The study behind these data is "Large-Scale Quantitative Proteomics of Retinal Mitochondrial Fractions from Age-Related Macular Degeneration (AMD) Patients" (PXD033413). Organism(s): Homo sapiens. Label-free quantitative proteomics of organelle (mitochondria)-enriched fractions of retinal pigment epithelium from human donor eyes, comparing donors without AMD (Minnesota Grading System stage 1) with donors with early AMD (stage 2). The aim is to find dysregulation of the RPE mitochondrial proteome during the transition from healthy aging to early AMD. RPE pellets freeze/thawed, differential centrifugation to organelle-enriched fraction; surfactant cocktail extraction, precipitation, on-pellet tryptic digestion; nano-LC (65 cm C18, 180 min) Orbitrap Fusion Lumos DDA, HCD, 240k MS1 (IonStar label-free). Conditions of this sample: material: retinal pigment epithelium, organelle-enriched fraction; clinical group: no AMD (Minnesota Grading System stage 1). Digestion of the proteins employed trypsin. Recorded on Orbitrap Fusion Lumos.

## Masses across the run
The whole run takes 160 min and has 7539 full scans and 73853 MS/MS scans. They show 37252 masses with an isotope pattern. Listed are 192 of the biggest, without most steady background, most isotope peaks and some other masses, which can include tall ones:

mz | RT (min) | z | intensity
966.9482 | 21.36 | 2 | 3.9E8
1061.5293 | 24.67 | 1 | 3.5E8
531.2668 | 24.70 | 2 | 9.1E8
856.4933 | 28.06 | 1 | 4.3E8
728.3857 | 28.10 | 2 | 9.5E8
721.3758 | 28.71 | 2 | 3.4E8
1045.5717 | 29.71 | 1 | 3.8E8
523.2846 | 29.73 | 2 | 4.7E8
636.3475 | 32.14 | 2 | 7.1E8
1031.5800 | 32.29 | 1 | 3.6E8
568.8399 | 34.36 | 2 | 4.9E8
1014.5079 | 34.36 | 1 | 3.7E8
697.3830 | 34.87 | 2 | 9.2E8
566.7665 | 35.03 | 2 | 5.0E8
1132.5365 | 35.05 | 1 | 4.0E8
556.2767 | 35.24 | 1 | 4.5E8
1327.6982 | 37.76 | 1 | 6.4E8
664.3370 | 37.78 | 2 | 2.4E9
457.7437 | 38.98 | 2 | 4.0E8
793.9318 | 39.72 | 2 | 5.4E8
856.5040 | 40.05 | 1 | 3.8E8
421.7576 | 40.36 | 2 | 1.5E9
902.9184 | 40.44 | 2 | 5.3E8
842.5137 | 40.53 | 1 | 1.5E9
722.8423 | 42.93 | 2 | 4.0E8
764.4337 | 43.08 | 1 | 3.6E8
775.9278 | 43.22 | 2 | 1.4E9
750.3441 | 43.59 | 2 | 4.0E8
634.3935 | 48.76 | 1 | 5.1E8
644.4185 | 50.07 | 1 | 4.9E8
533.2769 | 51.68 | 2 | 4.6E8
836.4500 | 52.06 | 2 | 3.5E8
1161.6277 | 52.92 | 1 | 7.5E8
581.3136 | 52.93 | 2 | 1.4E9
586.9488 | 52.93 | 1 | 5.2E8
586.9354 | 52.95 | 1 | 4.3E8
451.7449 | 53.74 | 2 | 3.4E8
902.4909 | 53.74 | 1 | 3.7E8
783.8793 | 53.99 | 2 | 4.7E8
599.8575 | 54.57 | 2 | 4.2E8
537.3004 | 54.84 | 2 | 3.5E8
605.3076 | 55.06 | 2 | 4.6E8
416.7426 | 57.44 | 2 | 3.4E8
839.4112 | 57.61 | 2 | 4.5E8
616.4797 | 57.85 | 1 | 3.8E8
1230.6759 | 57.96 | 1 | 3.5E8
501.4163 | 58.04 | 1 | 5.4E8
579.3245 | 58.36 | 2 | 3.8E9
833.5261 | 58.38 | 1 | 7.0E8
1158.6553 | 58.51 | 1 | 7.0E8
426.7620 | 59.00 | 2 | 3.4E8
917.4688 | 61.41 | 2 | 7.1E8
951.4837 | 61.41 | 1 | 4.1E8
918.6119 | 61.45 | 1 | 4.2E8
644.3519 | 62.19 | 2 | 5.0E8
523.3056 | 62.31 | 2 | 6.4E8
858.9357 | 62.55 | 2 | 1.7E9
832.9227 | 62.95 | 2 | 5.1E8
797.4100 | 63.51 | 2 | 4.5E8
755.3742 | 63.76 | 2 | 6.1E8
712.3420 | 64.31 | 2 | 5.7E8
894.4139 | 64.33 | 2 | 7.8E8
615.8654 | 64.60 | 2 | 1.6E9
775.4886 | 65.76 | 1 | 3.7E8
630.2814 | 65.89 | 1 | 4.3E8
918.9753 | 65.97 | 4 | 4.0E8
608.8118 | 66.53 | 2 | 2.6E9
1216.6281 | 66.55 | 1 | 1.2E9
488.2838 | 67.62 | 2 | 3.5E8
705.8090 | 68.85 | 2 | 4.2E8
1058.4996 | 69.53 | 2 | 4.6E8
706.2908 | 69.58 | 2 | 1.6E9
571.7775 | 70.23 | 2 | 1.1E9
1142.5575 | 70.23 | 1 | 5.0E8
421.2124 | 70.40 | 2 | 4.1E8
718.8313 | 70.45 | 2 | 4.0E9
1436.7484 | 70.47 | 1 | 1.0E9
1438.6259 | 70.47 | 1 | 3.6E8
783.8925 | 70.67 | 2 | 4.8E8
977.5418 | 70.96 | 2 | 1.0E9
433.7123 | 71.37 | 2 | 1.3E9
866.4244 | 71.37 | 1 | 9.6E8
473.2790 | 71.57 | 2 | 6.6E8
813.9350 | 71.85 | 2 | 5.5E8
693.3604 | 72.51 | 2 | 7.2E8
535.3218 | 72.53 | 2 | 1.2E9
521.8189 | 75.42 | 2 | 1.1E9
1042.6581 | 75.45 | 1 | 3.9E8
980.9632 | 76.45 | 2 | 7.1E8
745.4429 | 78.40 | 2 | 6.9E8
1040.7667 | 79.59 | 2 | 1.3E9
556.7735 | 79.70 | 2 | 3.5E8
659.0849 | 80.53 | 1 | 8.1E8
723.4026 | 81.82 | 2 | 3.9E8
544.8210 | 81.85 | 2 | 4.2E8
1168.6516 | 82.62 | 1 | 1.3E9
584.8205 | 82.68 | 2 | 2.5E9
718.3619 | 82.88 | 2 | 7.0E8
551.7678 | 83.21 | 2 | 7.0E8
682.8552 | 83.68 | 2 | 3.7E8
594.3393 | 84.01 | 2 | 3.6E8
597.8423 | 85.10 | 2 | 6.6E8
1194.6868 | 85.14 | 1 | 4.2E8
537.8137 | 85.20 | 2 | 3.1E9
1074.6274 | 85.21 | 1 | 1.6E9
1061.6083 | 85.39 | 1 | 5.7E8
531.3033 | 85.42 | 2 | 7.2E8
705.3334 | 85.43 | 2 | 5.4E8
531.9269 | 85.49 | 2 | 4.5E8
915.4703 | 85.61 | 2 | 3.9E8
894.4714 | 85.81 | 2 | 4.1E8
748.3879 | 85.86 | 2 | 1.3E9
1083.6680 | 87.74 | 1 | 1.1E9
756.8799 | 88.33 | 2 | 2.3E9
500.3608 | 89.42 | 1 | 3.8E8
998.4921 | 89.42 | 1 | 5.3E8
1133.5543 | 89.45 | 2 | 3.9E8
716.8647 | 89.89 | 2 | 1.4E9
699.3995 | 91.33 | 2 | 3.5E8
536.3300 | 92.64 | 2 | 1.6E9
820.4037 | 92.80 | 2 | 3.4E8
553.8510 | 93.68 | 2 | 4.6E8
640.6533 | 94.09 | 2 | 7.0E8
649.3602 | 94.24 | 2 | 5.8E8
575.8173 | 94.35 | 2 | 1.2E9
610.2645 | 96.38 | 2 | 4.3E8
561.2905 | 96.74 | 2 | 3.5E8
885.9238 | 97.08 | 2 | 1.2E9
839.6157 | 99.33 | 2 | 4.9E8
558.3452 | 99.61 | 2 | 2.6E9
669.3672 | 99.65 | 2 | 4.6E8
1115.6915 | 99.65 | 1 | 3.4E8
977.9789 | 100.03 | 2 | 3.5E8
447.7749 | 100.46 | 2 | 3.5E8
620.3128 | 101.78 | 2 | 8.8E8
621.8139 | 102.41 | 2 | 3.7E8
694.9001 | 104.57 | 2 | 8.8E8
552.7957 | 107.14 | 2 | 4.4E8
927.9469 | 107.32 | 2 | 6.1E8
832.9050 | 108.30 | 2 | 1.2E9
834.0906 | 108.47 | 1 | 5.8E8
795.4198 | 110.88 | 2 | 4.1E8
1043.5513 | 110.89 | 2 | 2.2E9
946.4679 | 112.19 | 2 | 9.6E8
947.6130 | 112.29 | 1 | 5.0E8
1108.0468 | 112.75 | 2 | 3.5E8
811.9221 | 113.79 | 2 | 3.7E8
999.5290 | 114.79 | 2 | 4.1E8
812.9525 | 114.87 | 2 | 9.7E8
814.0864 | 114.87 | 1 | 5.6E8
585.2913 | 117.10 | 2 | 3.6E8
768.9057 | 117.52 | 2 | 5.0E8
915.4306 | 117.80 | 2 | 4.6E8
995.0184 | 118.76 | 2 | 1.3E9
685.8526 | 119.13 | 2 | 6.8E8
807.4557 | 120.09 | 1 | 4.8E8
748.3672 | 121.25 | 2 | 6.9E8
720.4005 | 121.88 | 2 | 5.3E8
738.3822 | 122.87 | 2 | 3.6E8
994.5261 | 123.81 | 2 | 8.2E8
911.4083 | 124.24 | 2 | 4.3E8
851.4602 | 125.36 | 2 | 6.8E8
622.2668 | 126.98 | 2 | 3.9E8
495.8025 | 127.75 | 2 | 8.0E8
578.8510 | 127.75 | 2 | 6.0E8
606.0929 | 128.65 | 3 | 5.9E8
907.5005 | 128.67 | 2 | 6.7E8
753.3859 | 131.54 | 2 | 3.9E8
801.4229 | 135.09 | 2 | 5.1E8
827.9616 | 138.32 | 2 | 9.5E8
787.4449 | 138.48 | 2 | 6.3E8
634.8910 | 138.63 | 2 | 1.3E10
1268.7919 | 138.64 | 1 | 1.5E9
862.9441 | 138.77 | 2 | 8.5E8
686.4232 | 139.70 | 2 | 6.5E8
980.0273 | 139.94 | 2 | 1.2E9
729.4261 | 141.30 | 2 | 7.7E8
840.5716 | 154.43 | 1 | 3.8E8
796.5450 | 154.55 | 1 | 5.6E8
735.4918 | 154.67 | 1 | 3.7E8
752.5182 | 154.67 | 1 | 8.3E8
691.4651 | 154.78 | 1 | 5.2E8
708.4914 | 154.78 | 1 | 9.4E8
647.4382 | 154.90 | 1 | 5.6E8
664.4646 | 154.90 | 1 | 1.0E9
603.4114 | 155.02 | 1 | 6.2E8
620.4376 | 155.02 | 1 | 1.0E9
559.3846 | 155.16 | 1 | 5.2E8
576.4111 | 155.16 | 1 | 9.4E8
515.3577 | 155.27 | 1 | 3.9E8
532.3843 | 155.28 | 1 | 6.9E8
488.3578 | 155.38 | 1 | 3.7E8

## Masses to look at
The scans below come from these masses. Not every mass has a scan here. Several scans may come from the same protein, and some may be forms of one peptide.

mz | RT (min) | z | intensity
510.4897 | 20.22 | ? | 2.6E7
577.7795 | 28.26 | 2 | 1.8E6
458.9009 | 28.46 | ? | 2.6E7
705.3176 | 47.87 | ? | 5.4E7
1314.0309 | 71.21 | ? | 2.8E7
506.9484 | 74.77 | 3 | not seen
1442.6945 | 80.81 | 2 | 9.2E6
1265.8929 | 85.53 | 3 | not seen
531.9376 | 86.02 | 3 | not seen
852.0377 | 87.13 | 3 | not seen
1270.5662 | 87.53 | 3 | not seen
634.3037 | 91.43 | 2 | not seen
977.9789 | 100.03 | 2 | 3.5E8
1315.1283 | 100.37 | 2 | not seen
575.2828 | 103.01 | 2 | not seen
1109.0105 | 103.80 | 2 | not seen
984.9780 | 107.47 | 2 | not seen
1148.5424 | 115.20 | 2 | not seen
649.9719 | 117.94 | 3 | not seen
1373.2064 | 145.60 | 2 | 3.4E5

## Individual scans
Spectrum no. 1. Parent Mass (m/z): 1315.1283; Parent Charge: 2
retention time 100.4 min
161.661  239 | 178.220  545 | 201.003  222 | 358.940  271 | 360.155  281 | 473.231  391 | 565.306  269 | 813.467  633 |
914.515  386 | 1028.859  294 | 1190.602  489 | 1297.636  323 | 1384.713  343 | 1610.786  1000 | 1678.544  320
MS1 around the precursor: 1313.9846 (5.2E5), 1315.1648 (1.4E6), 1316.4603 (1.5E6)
Hits:
* SGNTLVSSSADPEGHFETPIWIER	good
Source protein: Neutral alpha-glucosidase AB (GANAB, Q14697)
Ion assignments: 813.47 y6, 914.52 y7, 1190.60 y9, 1384.71 y11, 1610.79 y13, 360.16 b4, 473.23 b5

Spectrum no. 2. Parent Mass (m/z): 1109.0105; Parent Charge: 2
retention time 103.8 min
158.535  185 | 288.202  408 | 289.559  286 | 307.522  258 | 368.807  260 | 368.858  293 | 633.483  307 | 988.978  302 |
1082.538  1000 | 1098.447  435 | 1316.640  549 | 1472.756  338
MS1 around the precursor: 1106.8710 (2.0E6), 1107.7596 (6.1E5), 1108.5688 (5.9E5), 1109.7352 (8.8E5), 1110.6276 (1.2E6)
Hits:
* WWDEQGVYAPLHSMNDLR	tentative
Source protein: Ubiquinone biosynthesis O-methyltransferase, mitochondrial (COQ3, Q9NZJ6), if the peptide is right
Ion assignments: 288.20 y2, 1082.54 y9, 1316.64 y11, 1472.76 y13

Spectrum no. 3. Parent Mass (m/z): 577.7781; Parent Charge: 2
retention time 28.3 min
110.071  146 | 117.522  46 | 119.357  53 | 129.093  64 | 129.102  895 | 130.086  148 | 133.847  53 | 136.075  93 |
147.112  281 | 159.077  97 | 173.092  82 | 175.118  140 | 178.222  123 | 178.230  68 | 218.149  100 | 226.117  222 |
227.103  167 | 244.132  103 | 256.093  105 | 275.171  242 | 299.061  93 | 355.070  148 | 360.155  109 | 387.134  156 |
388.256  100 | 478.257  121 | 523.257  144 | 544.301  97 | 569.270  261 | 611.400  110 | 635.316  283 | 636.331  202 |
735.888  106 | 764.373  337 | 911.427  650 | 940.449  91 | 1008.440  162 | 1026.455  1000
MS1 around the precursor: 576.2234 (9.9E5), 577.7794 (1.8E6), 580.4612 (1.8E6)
Hits:
* KDFESC[Carbamidomethyl]LGAK	firm
Source protein: Cytoplasmic aconitate hydratase (ACO1, P21399)
Ion assignments: 147.11 y1, 218.15 y2, 275.17 y3, 388.26 y4, 635.32 y6, 911.43 y8, 1026.46 y9, 244.13 b2, 1008.44 b9, 129.10 y1-H2O, 130.09 y1-NH3, 226.12 b2-H2O, 227.10 b2-NH3, 569.27 precursor-NH3^2+

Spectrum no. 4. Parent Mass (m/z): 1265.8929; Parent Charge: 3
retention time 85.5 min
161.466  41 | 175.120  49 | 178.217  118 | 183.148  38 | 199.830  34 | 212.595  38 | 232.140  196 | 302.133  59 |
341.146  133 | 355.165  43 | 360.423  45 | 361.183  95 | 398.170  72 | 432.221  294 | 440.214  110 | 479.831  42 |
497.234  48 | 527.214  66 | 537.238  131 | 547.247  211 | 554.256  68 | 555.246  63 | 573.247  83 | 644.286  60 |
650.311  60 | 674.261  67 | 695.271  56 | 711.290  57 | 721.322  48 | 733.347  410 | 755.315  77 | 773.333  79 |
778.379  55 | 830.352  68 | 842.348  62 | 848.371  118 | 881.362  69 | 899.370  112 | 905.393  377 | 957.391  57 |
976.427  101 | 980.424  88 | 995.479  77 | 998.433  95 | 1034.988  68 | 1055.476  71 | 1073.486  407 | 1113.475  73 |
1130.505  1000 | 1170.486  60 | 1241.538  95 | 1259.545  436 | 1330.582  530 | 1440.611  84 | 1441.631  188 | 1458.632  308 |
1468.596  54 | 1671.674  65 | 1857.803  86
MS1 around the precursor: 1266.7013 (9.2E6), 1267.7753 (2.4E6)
Hits:
* VGDSVDAEGPAGDSVDAEGPLGDNIQAEGPAGDSVDAEGR	firm
Source protein: Chloride intracellular channel protein 6 (CLIC6, Q96NY7)
Ion assignments: 175.12 y1, 232.14 y2, 361.18 y3, 432.22 y4, 547.25 y5, 733.35 y7, 848.37 y8, 905.39 y9, 976.43 y10, 1073.49 y11, 537.24 y11^2+, 1130.51 y12, 1259.55 y13, 1330.58 y14, 1458.63 y15, 1857.80 y19, 573.25 b6, 644.29 b7, 773.33 b8, 830.35 b9, 998.43 b11, 1055.48 b12, 1170.49 b13, 1671.67 b18, 1113.48 y12-NH3, 1241.54 y13-H2O, 1440.61 y15-H2O, 1441.63 y15-NH3, 721.32 y15-NH3^2+, 341.15 b4-H2O, 440.21 b5-H2O, 555.25 b6-H2O, 755.32 b8-H2O, 980.42 b11-H2O, 302.13 int DSV, 497.23 int PLGDN

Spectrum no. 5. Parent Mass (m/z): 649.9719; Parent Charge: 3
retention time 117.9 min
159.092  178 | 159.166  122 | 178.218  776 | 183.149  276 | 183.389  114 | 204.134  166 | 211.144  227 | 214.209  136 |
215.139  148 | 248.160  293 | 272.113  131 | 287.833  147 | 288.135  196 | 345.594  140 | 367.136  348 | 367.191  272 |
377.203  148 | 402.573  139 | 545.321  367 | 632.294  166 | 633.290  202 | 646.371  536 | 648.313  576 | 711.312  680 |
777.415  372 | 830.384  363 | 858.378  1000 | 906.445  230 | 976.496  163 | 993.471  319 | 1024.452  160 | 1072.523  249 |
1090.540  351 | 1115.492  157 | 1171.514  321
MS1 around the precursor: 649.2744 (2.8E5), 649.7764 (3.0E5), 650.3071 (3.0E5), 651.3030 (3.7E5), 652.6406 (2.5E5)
Hits:
* YRDFEFPSEMTGIWR[Methyl]	good
Source protein: Chloride intracellular channel protein 6 (CLIC6, Q96NY7)
Ion assignments: 545.32 y4, 646.37 y5, 777.42 y6, 906.45 y7, 993.47 y8, 1090.54 y9, 711.31 b5, 858.38 b6, 1171.51 b9, 1072.52 y9-H2O, 1024.45 b8-H2O, 830.38 a6, 159.09 imm W

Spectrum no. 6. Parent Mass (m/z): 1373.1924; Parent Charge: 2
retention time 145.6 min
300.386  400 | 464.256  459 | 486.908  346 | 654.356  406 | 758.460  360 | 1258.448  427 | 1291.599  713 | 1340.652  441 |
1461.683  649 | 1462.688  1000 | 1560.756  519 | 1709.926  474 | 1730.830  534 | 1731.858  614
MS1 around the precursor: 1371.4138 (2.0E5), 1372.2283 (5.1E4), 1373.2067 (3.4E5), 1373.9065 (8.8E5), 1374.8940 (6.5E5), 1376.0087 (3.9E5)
Hits:
* ISIPMC[Carbamidomethyl]LSLGLVGLSFC[Carbamidomethyl]GADVGGFFK	tentative
Source protein: Neutral alpha-glucosidase AB (GANAB, Q14697), if the peptide is right
Ion assignments: 654.36 y6, 1291.60 y12, 1461.68 y14, 1560.76 y15, 1730.83 y17, 1462.69 y14 M+1

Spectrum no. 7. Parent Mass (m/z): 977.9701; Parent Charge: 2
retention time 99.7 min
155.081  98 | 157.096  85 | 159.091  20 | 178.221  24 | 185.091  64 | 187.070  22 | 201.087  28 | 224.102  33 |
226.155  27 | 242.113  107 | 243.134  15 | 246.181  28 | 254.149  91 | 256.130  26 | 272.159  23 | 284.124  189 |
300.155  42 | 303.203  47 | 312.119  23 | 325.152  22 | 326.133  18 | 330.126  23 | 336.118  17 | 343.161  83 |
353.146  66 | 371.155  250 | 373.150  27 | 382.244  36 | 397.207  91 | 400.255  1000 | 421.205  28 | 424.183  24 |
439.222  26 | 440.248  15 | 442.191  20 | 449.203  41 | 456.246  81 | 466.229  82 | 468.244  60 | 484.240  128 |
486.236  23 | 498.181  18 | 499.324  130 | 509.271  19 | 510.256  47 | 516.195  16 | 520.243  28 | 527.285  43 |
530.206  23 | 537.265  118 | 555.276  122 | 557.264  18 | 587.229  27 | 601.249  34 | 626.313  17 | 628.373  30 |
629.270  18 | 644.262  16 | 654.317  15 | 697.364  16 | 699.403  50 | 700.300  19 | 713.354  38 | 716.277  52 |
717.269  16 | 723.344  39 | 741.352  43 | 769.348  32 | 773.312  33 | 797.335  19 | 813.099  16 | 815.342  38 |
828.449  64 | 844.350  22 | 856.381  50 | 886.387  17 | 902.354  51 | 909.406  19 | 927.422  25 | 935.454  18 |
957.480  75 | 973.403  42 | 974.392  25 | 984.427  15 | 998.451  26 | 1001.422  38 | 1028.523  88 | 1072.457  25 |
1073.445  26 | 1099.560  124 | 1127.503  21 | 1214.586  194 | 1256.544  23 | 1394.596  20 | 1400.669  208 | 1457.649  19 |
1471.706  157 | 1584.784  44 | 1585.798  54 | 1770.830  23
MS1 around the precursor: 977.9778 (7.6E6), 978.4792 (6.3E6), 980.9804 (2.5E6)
Hits:
* SPGELAWDAAEEAEVPGVK	firm
Source protein: Chloride intracellular channel protein 6 (CLIC6, Q96NY7)
Ion assignments: 246.18 y2, 303.20 y3, 400.26 y4, 499.32 y5, 628.37 y6, 699.40 y7, 828.45 y8, 957.48 y9, 1028.52 y10, 1099.56 y11, 1214.59 y12, 1400.67 y13, 1471.71 y14, 1584.78 y15, 1770.83 y17, 185.09 b2, 242.11 b3, 371.16 b4, 484.24 b5, 555.28 b6, 741.35 b7, 856.38 b8, 927.42 b9, 998.45 b10, 1127.50 b11, 1256.54 b12, 382.24 y4-H2O, 224.10 b3-H2O, 353.15 b4-H2O, 466.23 b5-H2O, 537.27 b6-H2O, 723.34 b7-H2O, 909.41 b9-H2O, 157.10 a2, 343.16 a4, 456.25 a5, 527.29 a6, 155.08 int PG, 187.07 int GE, 201.09 int AE, 243.13 int EL, 254.15 int VPG, 284.12 int PGE, 300.16 int GEL, 312.12 int AEE-H2O, 330.13 int AEE, 373.15 int AWD, 397.21 int PGEL, 468.24 int PGELA, 486.24 int LAWD, 159.09 imm W, 1585.80 y15 M+1

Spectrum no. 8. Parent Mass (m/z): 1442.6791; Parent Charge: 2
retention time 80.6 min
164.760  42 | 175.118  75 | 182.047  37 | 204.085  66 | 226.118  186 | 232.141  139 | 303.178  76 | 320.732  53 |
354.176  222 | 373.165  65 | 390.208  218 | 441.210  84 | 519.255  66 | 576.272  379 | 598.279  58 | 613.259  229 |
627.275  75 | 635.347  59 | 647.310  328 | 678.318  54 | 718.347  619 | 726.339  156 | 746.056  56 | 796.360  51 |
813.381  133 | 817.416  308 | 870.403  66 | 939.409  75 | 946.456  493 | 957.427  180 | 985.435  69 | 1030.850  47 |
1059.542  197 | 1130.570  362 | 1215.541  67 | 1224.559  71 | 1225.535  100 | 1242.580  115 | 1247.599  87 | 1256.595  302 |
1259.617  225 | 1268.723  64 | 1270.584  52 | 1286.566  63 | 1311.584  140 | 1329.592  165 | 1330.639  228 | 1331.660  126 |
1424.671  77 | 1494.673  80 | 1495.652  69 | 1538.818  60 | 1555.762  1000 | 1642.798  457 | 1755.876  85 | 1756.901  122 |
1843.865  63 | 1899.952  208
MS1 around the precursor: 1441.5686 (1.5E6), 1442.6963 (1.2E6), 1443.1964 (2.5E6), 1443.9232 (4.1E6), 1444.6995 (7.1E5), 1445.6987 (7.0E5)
Hits:
* VSGEPQQSGDGSLSPQAEAIEVAAGESAGR	firm
Source protein: Chloride intracellular channel protein 6 (CLIC6, Q96NY7)
Ion assignments: 175.12 y1, 232.14 y2, 303.18 y3, 390.21 y4, 519.26 y5, 576.27 y6, 647.31 y7, 718.35 y8, 817.42 y9, 946.46 y10, 1059.54 y11, 1130.57 y12, 1259.62 y13, 1330.64 y14, 1555.76 y16, 1642.80 y17, 1755.88 y18, 1899.95 y20, 1256.60 y26^2+, 373.17 b4, 598.28 b6, 726.34 b7, 813.38 b8, 870.40 b9, 985.44 b10, 1242.58 b13, 1329.59 b14, 1247.60 y26-H2O^2+, 226.12 b3-H2O, 796.36 b8-NH3, 1224.56 b13-H2O, 1225.54 b13-NH3, 1311.58 b14-H2O, 957.43 a10, 354.18 int PQQ, 441.21 int PQQS, 613.26 int PQQSGD

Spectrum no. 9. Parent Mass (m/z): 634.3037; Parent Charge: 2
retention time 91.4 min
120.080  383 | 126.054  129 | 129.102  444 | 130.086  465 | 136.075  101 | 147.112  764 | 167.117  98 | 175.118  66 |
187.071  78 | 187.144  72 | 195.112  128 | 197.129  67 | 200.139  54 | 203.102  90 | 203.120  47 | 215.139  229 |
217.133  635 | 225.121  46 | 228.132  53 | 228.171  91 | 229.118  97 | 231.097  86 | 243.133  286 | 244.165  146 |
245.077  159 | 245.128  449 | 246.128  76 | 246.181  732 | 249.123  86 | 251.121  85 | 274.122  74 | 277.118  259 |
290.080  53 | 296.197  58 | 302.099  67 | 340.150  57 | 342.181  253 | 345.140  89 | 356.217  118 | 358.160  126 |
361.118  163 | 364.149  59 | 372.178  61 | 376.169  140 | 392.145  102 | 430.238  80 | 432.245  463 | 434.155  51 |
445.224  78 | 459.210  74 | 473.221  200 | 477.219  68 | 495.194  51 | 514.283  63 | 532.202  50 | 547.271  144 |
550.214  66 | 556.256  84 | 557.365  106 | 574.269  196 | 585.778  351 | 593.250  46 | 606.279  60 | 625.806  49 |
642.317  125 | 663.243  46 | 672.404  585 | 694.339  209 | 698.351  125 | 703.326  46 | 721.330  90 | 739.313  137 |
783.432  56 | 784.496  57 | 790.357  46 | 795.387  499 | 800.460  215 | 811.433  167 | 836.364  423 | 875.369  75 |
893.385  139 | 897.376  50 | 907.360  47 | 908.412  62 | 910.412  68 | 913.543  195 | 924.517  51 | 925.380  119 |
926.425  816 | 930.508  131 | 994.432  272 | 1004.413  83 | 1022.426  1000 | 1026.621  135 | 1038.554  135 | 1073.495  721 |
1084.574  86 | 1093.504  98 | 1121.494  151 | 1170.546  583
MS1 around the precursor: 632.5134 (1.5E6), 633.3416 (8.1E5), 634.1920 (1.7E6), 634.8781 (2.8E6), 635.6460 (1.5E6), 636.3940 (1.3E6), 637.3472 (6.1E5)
Hits:
* PPFMTFDGEVK	firm
Source protein: Chloride intracellular channel protein 6 (CLIC6, Q96NY7)
Ion assignments: 147.11 y1, 246.18 y2, 432.25 y4, 547.27 y5, 694.34 y6, 795.39 y7, 926.43 y8, 1073.50 y9, 1170.55 y10, 585.78 y10^2+, 195.11 b2, 342.18 b3, 473.22 b4, 574.27 b5, 721.33 b6, 836.36 b7, 893.39 b8, 1022.43 b9, 1121.49 b10, 129.10 y1-H2O, 130.09 y1-NH3, 228.17 y2-H2O, 908.41 y8-H2O, 556.26 b5-H2O, 703.33 b6-H2O, 875.37 b8-H2O, 1004.41 b9-H2O, 167.12 a2, 445.22 a4, 994.43 a9, 1093.50 a10, 187.07 int GE, 217.13 int PF-CO, 229.12 int EV, 245.13 int PF, 249.12 int TF, 302.10 int DGE, 364.15 int TFD, 376.17 int PFM, 477.22 int PFMT, 495.19 int MTFD, 739.31 int PFMTFD, 120.08 imm F

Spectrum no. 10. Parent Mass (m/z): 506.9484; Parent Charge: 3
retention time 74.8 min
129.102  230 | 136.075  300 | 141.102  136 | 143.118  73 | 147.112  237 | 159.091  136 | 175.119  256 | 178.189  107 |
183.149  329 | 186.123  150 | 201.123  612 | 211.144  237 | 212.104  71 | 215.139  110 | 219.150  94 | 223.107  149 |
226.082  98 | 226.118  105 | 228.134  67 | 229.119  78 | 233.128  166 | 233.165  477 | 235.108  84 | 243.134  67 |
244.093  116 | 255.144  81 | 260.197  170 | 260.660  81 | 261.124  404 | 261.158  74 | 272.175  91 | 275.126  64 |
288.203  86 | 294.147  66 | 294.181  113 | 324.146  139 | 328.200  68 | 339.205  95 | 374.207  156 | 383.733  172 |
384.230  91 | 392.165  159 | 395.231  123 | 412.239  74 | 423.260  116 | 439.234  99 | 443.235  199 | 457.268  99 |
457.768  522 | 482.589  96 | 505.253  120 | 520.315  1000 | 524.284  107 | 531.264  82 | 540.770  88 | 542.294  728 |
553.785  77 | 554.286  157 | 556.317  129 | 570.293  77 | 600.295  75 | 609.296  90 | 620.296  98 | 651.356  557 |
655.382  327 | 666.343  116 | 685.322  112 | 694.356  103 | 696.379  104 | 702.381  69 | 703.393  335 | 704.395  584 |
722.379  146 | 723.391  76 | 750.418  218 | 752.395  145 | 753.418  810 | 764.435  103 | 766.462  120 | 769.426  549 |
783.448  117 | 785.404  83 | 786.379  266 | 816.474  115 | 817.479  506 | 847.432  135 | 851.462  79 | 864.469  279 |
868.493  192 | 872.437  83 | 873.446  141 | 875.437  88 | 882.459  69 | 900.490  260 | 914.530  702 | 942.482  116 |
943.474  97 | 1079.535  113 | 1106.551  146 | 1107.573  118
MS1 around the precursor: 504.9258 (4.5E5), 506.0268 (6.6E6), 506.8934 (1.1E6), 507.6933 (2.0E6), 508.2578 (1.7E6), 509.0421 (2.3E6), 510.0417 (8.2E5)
Hits:
* KAVDAGLNVMPYIK	firm
Source protein: Cytoplasmic aconitate hydratase (ACO1, P21399)
Ion assignments: 147.11 y1, 260.20 y2, 423.26 y3, 520.32 y4, 260.66 y4^2+, 651.36 y5, 750.42 y6, 864.47 y7, 542.29 b6, 655.38 b7, 769.43 b8, 868.49 b9, 129.10 y1-H2O, 847.43 y7-NH3, 141.10 b3-H2O^2+, 524.28 b6-H2O, 752.40 b8-NH3, 851.46 b9-NH3, 244.09 int DAG, 374.21 int PYI, 392.17 int MPY, 505.25 int MPYI, 136.08 imm Y

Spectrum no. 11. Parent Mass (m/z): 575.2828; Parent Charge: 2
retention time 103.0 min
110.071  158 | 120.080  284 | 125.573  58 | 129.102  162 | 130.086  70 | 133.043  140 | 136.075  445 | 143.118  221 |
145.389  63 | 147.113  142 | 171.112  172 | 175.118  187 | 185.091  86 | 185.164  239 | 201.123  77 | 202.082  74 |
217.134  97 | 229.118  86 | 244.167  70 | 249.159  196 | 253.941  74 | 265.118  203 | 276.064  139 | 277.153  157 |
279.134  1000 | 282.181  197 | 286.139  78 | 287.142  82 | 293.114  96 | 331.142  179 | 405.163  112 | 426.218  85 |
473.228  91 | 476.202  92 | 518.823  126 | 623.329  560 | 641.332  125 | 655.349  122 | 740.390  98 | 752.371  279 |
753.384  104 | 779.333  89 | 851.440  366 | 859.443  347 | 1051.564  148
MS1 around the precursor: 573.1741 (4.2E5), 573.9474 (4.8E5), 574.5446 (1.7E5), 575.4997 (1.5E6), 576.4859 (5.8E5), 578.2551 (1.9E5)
Hits:
* AVDAGLNVMPY	firm
Source protein: Cytoplasmic aconitate hydratase (ACO1, P21399)
Ion assignments: 279.13 y2, 171.11 b2, 286.14 b3, 740.39 b8, 143.12 a2, 136.08 imm Y

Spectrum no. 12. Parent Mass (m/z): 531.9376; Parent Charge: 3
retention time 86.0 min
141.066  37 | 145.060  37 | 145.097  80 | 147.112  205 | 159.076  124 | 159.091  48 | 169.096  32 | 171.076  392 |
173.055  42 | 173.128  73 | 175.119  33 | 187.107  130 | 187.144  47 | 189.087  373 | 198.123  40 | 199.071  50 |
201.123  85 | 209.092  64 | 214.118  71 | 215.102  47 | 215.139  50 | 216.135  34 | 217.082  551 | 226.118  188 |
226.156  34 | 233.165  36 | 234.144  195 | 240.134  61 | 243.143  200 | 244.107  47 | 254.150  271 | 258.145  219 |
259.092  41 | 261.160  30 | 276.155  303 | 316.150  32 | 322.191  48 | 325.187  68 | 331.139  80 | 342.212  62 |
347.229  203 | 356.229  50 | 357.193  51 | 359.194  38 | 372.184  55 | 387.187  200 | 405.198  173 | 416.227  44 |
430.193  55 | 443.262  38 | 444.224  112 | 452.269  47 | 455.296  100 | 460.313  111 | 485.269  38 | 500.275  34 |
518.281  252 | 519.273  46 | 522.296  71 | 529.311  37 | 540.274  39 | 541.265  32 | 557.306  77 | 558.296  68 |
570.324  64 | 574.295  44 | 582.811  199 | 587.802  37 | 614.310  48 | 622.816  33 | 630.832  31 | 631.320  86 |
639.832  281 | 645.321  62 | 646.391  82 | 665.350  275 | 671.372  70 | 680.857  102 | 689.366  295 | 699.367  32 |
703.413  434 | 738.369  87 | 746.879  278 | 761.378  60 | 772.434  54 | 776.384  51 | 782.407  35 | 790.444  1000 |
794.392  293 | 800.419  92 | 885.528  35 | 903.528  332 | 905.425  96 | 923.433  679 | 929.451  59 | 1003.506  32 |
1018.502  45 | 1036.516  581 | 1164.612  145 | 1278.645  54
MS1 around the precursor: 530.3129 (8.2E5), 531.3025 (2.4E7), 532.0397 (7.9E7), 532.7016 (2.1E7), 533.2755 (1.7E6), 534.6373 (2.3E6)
Hits:
* TDVNKIEEFLEEK	firm
Source protein: Chloride intracellular channel protein 6 (CLIC6, Q96NY7)
Ion assignments: 147.11 y1, 276.16 y2, 405.20 y3, 518.28 y4, 665.35 y5, 794.39 y6, 923.43 y7, 1036.52 y8, 1164.61 y9, 582.81 y9^2+, 1278.65 y10, 639.83 y10^2+, 689.37 y11^2+, 746.88 y12^2+, 217.08 b2, 316.15 b3, 430.19 b4, 671.37 b6, 800.42 b7, 929.45 b8, 258.15 y2-H2O, 387.19 y3-H2O, 500.28 y4-H2O, 776.38 y6-H2O, 905.43 y7-H2O, 1018.50 y8-H2O, 574.30 y9-NH3^2+, 630.83 y10-H2O^2+, 631.32 y10-NH3^2+, 680.86 y11-NH3^2+, 738.37 y12-NH3^2+, 199.07 b2-H2O, 540.27 b5-H2O, 541.27 b5-NH3, 782.41 b7-H2O, 189.09 a2, 187.11 int DV-CO, 214.12 int VN, 215.10 int DV, 233.17 int FL-CO, 243.14 int NK, 259.09 int EE, 261.16 int FL, 342.21 int VNK, 356.23 int NKI, 455.30 int VNKI, 485.27 int NKIE

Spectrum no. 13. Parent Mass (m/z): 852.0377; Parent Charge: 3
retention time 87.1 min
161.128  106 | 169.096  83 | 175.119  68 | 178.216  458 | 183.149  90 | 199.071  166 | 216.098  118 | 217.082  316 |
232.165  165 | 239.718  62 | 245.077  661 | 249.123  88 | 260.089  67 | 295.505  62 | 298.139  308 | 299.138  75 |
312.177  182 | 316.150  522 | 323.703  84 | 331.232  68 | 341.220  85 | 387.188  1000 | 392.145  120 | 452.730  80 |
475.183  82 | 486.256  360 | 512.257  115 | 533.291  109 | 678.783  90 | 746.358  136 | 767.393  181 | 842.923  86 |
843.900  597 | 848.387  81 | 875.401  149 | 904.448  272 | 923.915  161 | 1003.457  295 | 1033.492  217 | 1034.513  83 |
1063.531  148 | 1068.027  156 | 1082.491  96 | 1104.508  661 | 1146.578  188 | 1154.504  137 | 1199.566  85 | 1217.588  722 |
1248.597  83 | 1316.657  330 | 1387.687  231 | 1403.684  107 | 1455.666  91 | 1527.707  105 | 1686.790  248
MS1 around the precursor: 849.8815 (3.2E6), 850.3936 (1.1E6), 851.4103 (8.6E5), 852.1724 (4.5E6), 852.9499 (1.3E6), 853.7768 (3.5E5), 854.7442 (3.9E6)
Hits: no reliable match

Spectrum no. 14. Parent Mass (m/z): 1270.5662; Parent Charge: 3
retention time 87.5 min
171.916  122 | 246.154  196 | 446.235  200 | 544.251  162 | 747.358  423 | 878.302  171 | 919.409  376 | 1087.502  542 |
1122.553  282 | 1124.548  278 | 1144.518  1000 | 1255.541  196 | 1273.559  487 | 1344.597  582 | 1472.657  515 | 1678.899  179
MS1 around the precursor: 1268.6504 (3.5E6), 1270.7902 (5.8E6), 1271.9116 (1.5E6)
Hits:
* VGDSVDAEGPAGDSVDAEGPLGDNIQAEGPAGDSVDAEGR[Methyl]	speculative
Source protein: Chloride intracellular channel protein 6 (CLIC6, Q96NY7), if the peptide is right
Ion assignments: 246.15 y2, 446.24 y4, 747.36 y7, 919.41 y9, 1087.50 y11, 544.25 y11^2+, 1144.52 y12, 1273.56 y13, 1344.60 y14, 1472.66 y15, 1255.54 y13-H2O

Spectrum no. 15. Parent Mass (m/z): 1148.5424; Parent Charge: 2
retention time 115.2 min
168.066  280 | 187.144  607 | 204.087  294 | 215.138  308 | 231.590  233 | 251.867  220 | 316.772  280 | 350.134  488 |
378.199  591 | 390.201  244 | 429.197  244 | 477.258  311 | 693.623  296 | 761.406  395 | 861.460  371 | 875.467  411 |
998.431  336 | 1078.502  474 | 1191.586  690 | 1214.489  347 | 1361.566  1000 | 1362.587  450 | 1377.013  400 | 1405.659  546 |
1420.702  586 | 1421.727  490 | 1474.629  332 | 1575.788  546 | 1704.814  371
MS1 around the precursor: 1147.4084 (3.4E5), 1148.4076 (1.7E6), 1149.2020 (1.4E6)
Hits:
* YGELEEGIDVLDSDGNLVGSSK	good
Source protein: Sideroflexin-5 (SFXN5, Q8TD22)
Ion assignments: 378.20 y4, 477.26 y5, 761.41 y8, 1078.50 y11, 1191.59 y12, 1405.66 y14, 1575.79 y16, 1704.81 y17, 350.13 b3, 429.20 int GELE

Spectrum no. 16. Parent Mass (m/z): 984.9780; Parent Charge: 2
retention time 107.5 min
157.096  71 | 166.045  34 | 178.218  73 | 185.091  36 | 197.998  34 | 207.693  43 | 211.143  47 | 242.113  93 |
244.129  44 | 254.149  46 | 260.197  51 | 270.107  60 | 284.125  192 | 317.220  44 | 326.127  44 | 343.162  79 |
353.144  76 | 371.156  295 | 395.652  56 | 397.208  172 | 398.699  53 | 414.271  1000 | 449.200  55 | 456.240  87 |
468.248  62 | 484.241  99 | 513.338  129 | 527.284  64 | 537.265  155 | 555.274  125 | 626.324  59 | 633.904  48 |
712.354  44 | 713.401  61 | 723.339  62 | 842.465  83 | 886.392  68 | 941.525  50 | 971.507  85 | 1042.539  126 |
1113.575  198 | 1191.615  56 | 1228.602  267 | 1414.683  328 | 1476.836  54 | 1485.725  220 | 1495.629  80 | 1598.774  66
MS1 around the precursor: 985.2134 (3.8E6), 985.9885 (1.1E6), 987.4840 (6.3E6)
Hits: unknown

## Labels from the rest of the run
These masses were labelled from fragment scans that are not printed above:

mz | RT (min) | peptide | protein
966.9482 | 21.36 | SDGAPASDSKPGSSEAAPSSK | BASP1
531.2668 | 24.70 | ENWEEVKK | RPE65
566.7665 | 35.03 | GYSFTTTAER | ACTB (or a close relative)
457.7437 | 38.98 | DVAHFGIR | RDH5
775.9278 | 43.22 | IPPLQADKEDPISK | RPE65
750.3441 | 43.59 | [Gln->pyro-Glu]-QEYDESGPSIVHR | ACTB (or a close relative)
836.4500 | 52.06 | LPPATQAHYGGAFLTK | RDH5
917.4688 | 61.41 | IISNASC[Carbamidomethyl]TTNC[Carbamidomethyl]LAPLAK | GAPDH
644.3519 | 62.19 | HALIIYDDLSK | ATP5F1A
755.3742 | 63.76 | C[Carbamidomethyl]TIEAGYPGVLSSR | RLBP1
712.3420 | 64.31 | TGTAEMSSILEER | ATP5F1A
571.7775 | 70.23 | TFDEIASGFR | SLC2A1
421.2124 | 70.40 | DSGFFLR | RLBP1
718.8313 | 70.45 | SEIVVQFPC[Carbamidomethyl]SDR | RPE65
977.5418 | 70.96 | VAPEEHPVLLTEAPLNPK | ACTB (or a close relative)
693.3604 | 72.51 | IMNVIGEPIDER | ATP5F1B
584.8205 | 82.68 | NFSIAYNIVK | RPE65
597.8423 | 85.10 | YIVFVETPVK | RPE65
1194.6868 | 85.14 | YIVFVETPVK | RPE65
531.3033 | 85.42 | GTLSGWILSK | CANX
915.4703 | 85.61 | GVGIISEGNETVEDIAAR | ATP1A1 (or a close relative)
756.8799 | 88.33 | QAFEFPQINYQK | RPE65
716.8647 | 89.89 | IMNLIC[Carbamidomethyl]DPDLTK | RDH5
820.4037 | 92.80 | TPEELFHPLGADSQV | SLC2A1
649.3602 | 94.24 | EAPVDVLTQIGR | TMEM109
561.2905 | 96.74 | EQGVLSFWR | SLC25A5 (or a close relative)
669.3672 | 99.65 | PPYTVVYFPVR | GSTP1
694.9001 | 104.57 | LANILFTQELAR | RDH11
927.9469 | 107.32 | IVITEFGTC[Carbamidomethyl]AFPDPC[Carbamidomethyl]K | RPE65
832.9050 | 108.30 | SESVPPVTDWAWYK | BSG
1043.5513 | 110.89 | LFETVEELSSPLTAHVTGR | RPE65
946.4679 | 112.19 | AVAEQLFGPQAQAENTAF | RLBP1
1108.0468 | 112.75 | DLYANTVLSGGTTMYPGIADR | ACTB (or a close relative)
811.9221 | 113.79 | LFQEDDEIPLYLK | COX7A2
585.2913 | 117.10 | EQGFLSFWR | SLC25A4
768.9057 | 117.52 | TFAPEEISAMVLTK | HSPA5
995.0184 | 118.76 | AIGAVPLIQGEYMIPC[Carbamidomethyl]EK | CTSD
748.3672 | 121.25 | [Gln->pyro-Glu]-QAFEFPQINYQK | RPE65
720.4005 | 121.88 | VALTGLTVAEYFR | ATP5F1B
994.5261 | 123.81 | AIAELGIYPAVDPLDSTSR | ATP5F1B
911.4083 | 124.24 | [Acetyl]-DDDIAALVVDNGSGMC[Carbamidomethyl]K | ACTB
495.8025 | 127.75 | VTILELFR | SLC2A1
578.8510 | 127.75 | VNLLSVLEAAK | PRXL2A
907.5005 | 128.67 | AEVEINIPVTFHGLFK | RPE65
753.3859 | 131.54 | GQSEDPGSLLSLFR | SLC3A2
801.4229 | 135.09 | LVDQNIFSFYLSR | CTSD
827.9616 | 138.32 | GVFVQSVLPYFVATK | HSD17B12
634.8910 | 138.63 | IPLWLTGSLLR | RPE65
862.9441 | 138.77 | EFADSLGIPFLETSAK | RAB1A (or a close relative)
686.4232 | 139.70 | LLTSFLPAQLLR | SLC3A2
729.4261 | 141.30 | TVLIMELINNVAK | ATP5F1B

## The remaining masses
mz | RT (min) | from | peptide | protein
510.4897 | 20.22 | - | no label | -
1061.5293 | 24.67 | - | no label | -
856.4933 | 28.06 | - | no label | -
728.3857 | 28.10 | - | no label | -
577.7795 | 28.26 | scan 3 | KDFESC[Carbamidomethyl]LGAK | ACO1
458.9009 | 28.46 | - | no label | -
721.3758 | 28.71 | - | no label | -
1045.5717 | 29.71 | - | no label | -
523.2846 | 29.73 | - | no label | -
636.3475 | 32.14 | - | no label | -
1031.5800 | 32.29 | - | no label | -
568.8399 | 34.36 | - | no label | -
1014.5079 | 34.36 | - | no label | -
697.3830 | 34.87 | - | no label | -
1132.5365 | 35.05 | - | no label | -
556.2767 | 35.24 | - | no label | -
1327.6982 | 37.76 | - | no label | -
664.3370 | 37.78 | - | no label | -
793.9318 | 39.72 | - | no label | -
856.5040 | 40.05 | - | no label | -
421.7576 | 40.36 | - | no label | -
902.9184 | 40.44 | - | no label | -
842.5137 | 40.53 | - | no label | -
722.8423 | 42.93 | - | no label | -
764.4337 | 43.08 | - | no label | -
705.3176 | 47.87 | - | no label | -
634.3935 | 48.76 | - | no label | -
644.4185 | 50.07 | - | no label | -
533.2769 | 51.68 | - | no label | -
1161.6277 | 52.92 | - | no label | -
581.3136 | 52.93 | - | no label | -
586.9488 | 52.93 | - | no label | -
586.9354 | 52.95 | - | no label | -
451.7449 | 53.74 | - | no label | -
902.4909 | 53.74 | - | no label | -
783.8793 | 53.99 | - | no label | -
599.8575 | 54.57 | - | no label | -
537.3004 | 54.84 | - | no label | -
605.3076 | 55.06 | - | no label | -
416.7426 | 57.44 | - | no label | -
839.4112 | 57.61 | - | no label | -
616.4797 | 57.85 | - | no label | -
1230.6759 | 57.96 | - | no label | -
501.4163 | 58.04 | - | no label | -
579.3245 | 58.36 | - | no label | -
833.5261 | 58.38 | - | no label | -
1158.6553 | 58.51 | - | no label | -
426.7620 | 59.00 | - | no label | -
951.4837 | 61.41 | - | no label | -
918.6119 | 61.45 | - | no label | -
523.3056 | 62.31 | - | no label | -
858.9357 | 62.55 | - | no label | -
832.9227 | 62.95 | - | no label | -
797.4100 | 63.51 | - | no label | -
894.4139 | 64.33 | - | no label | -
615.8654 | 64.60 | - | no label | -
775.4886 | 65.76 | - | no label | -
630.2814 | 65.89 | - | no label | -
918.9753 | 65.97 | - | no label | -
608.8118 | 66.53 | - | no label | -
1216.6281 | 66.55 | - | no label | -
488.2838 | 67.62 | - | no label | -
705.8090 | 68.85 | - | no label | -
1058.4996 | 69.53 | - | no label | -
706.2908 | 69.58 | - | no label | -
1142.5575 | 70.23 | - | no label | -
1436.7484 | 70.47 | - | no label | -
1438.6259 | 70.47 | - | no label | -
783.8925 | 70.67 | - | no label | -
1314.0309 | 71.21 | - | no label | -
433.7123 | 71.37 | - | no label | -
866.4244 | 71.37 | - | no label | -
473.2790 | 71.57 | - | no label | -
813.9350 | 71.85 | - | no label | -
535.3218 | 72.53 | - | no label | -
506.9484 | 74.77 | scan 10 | KAVDAGLNVMPYIK | ACO1
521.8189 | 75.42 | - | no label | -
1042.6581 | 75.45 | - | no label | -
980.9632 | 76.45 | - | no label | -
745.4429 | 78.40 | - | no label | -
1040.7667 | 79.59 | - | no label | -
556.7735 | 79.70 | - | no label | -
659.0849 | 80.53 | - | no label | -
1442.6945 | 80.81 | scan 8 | VSGEPQQSGDGSLSPQAEAIEVAAGESAGR | CLIC6
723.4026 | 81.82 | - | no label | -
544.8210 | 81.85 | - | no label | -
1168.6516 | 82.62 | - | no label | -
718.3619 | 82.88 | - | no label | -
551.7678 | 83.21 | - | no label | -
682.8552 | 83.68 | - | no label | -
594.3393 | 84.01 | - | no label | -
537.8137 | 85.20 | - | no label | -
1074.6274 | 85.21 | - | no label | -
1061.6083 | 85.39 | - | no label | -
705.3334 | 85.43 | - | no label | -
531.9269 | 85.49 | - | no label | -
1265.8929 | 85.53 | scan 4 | VGDSVDAEGPAGDSVDAEGPLGDNIQAEGPAGDSVDAEGR | CLIC6
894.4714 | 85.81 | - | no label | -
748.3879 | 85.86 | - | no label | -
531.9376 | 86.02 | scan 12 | TDVNKIEEFLEEK | CLIC6
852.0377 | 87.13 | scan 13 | no label | -
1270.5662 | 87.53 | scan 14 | VGDSVDAEGPAGDSVDAEGPLGDNIQAEGPAGDSVDAEGR[Methyl] (only a guess) | CLIC6, if the peptide is right
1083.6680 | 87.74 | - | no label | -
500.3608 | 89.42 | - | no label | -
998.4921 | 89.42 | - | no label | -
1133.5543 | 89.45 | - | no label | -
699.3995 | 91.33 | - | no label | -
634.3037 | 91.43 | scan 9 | PPFMTFDGEVK | CLIC6
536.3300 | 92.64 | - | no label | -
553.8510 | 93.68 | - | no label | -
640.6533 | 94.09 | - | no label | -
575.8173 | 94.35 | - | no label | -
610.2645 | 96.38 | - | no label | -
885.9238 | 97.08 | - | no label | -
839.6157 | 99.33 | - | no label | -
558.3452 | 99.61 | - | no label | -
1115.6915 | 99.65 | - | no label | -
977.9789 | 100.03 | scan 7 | SPGELAWDAAEEAEVPGVK | CLIC6
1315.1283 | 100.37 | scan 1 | SGNTLVSSSADPEGHFETPIWIER | GANAB
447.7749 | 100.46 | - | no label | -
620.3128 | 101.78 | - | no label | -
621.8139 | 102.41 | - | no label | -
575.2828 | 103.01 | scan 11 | AVDAGLNVMPY | ACO1
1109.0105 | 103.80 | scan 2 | WWDEQGVYAPLHSMNDLR (uncertain) | COQ3, if the peptide is right
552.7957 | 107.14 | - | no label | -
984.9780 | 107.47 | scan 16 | no label | -
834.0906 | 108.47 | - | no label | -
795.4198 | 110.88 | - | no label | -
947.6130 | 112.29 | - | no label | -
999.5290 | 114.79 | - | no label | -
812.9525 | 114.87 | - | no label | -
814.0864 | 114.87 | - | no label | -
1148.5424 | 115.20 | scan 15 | YGELEEGIDVLDSDGNLVGSSK | SFXN5
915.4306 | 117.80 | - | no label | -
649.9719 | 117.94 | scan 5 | YRDFEFPSEMTGIWR[Methyl] | CLIC6
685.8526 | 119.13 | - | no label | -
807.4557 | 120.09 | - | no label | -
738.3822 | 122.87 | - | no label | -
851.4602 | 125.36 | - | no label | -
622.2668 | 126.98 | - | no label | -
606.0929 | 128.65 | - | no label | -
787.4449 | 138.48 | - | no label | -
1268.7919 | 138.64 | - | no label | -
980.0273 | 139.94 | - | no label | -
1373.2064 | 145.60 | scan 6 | ISIPMC[Carbamidomethyl]LSLGLVGLSFC[Carbamidomethyl]GADVGGFFK (uncertain) | GANAB, if the peptide is right
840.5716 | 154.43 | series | likely an ethoxylated polymer, in a series with steps of C2H4O | -
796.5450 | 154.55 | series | likely an ethoxylated polymer, in a series with steps of C2H4O | -
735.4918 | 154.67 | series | likely an ethoxylated polymer, in a series with steps of C2H4O | -
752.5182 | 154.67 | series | likely an ethoxylated polymer, in a series with steps of C2H4O | -
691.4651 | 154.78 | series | likely an ethoxylated polymer, in a series with steps of C2H4O | -
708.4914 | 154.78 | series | likely an ethoxylated polymer, in a series with steps of C2H4O | -
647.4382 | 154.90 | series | likely an ethoxylated polymer, in a series with steps of C2H4O | -
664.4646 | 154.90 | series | likely an ethoxylated polymer, in a series with steps of C2H4O | -
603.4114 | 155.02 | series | likely an ethoxylated polymer, in a series with steps of C2H4O | -
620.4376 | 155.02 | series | likely an ethoxylated polymer, in a series with steps of C2H4O | -
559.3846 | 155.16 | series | likely an ethoxylated polymer, in a series with steps of C2H4O | -
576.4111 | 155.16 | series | likely an ethoxylated polymer, in a series with steps of C2H4O | -
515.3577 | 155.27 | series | likely an ethoxylated polymer, in a series with steps of C2H4O | -
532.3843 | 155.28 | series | likely an ethoxylated polymer, in a series with steps of C2H4O | -
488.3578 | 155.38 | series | likely an ethoxylated polymer, in a series with steps of C2H4O | -

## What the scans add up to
- Scans 3, 10 and 11: 3 peptides of Cytoplasmic aconitate hydratase (ACO1, P21399). These scans cover residues 387-396 and 455-468 of its 889 residues.
- Scans 4, 5, 7, 8, 9 and 12: 6 peptides of Chloride intracellular channel protein 6 (CLIC6, Q96NY7). These scans cover residues 186-225, 292-340, 527-550 and 657-671 of its 704 residues. Scan 14 may belong here too.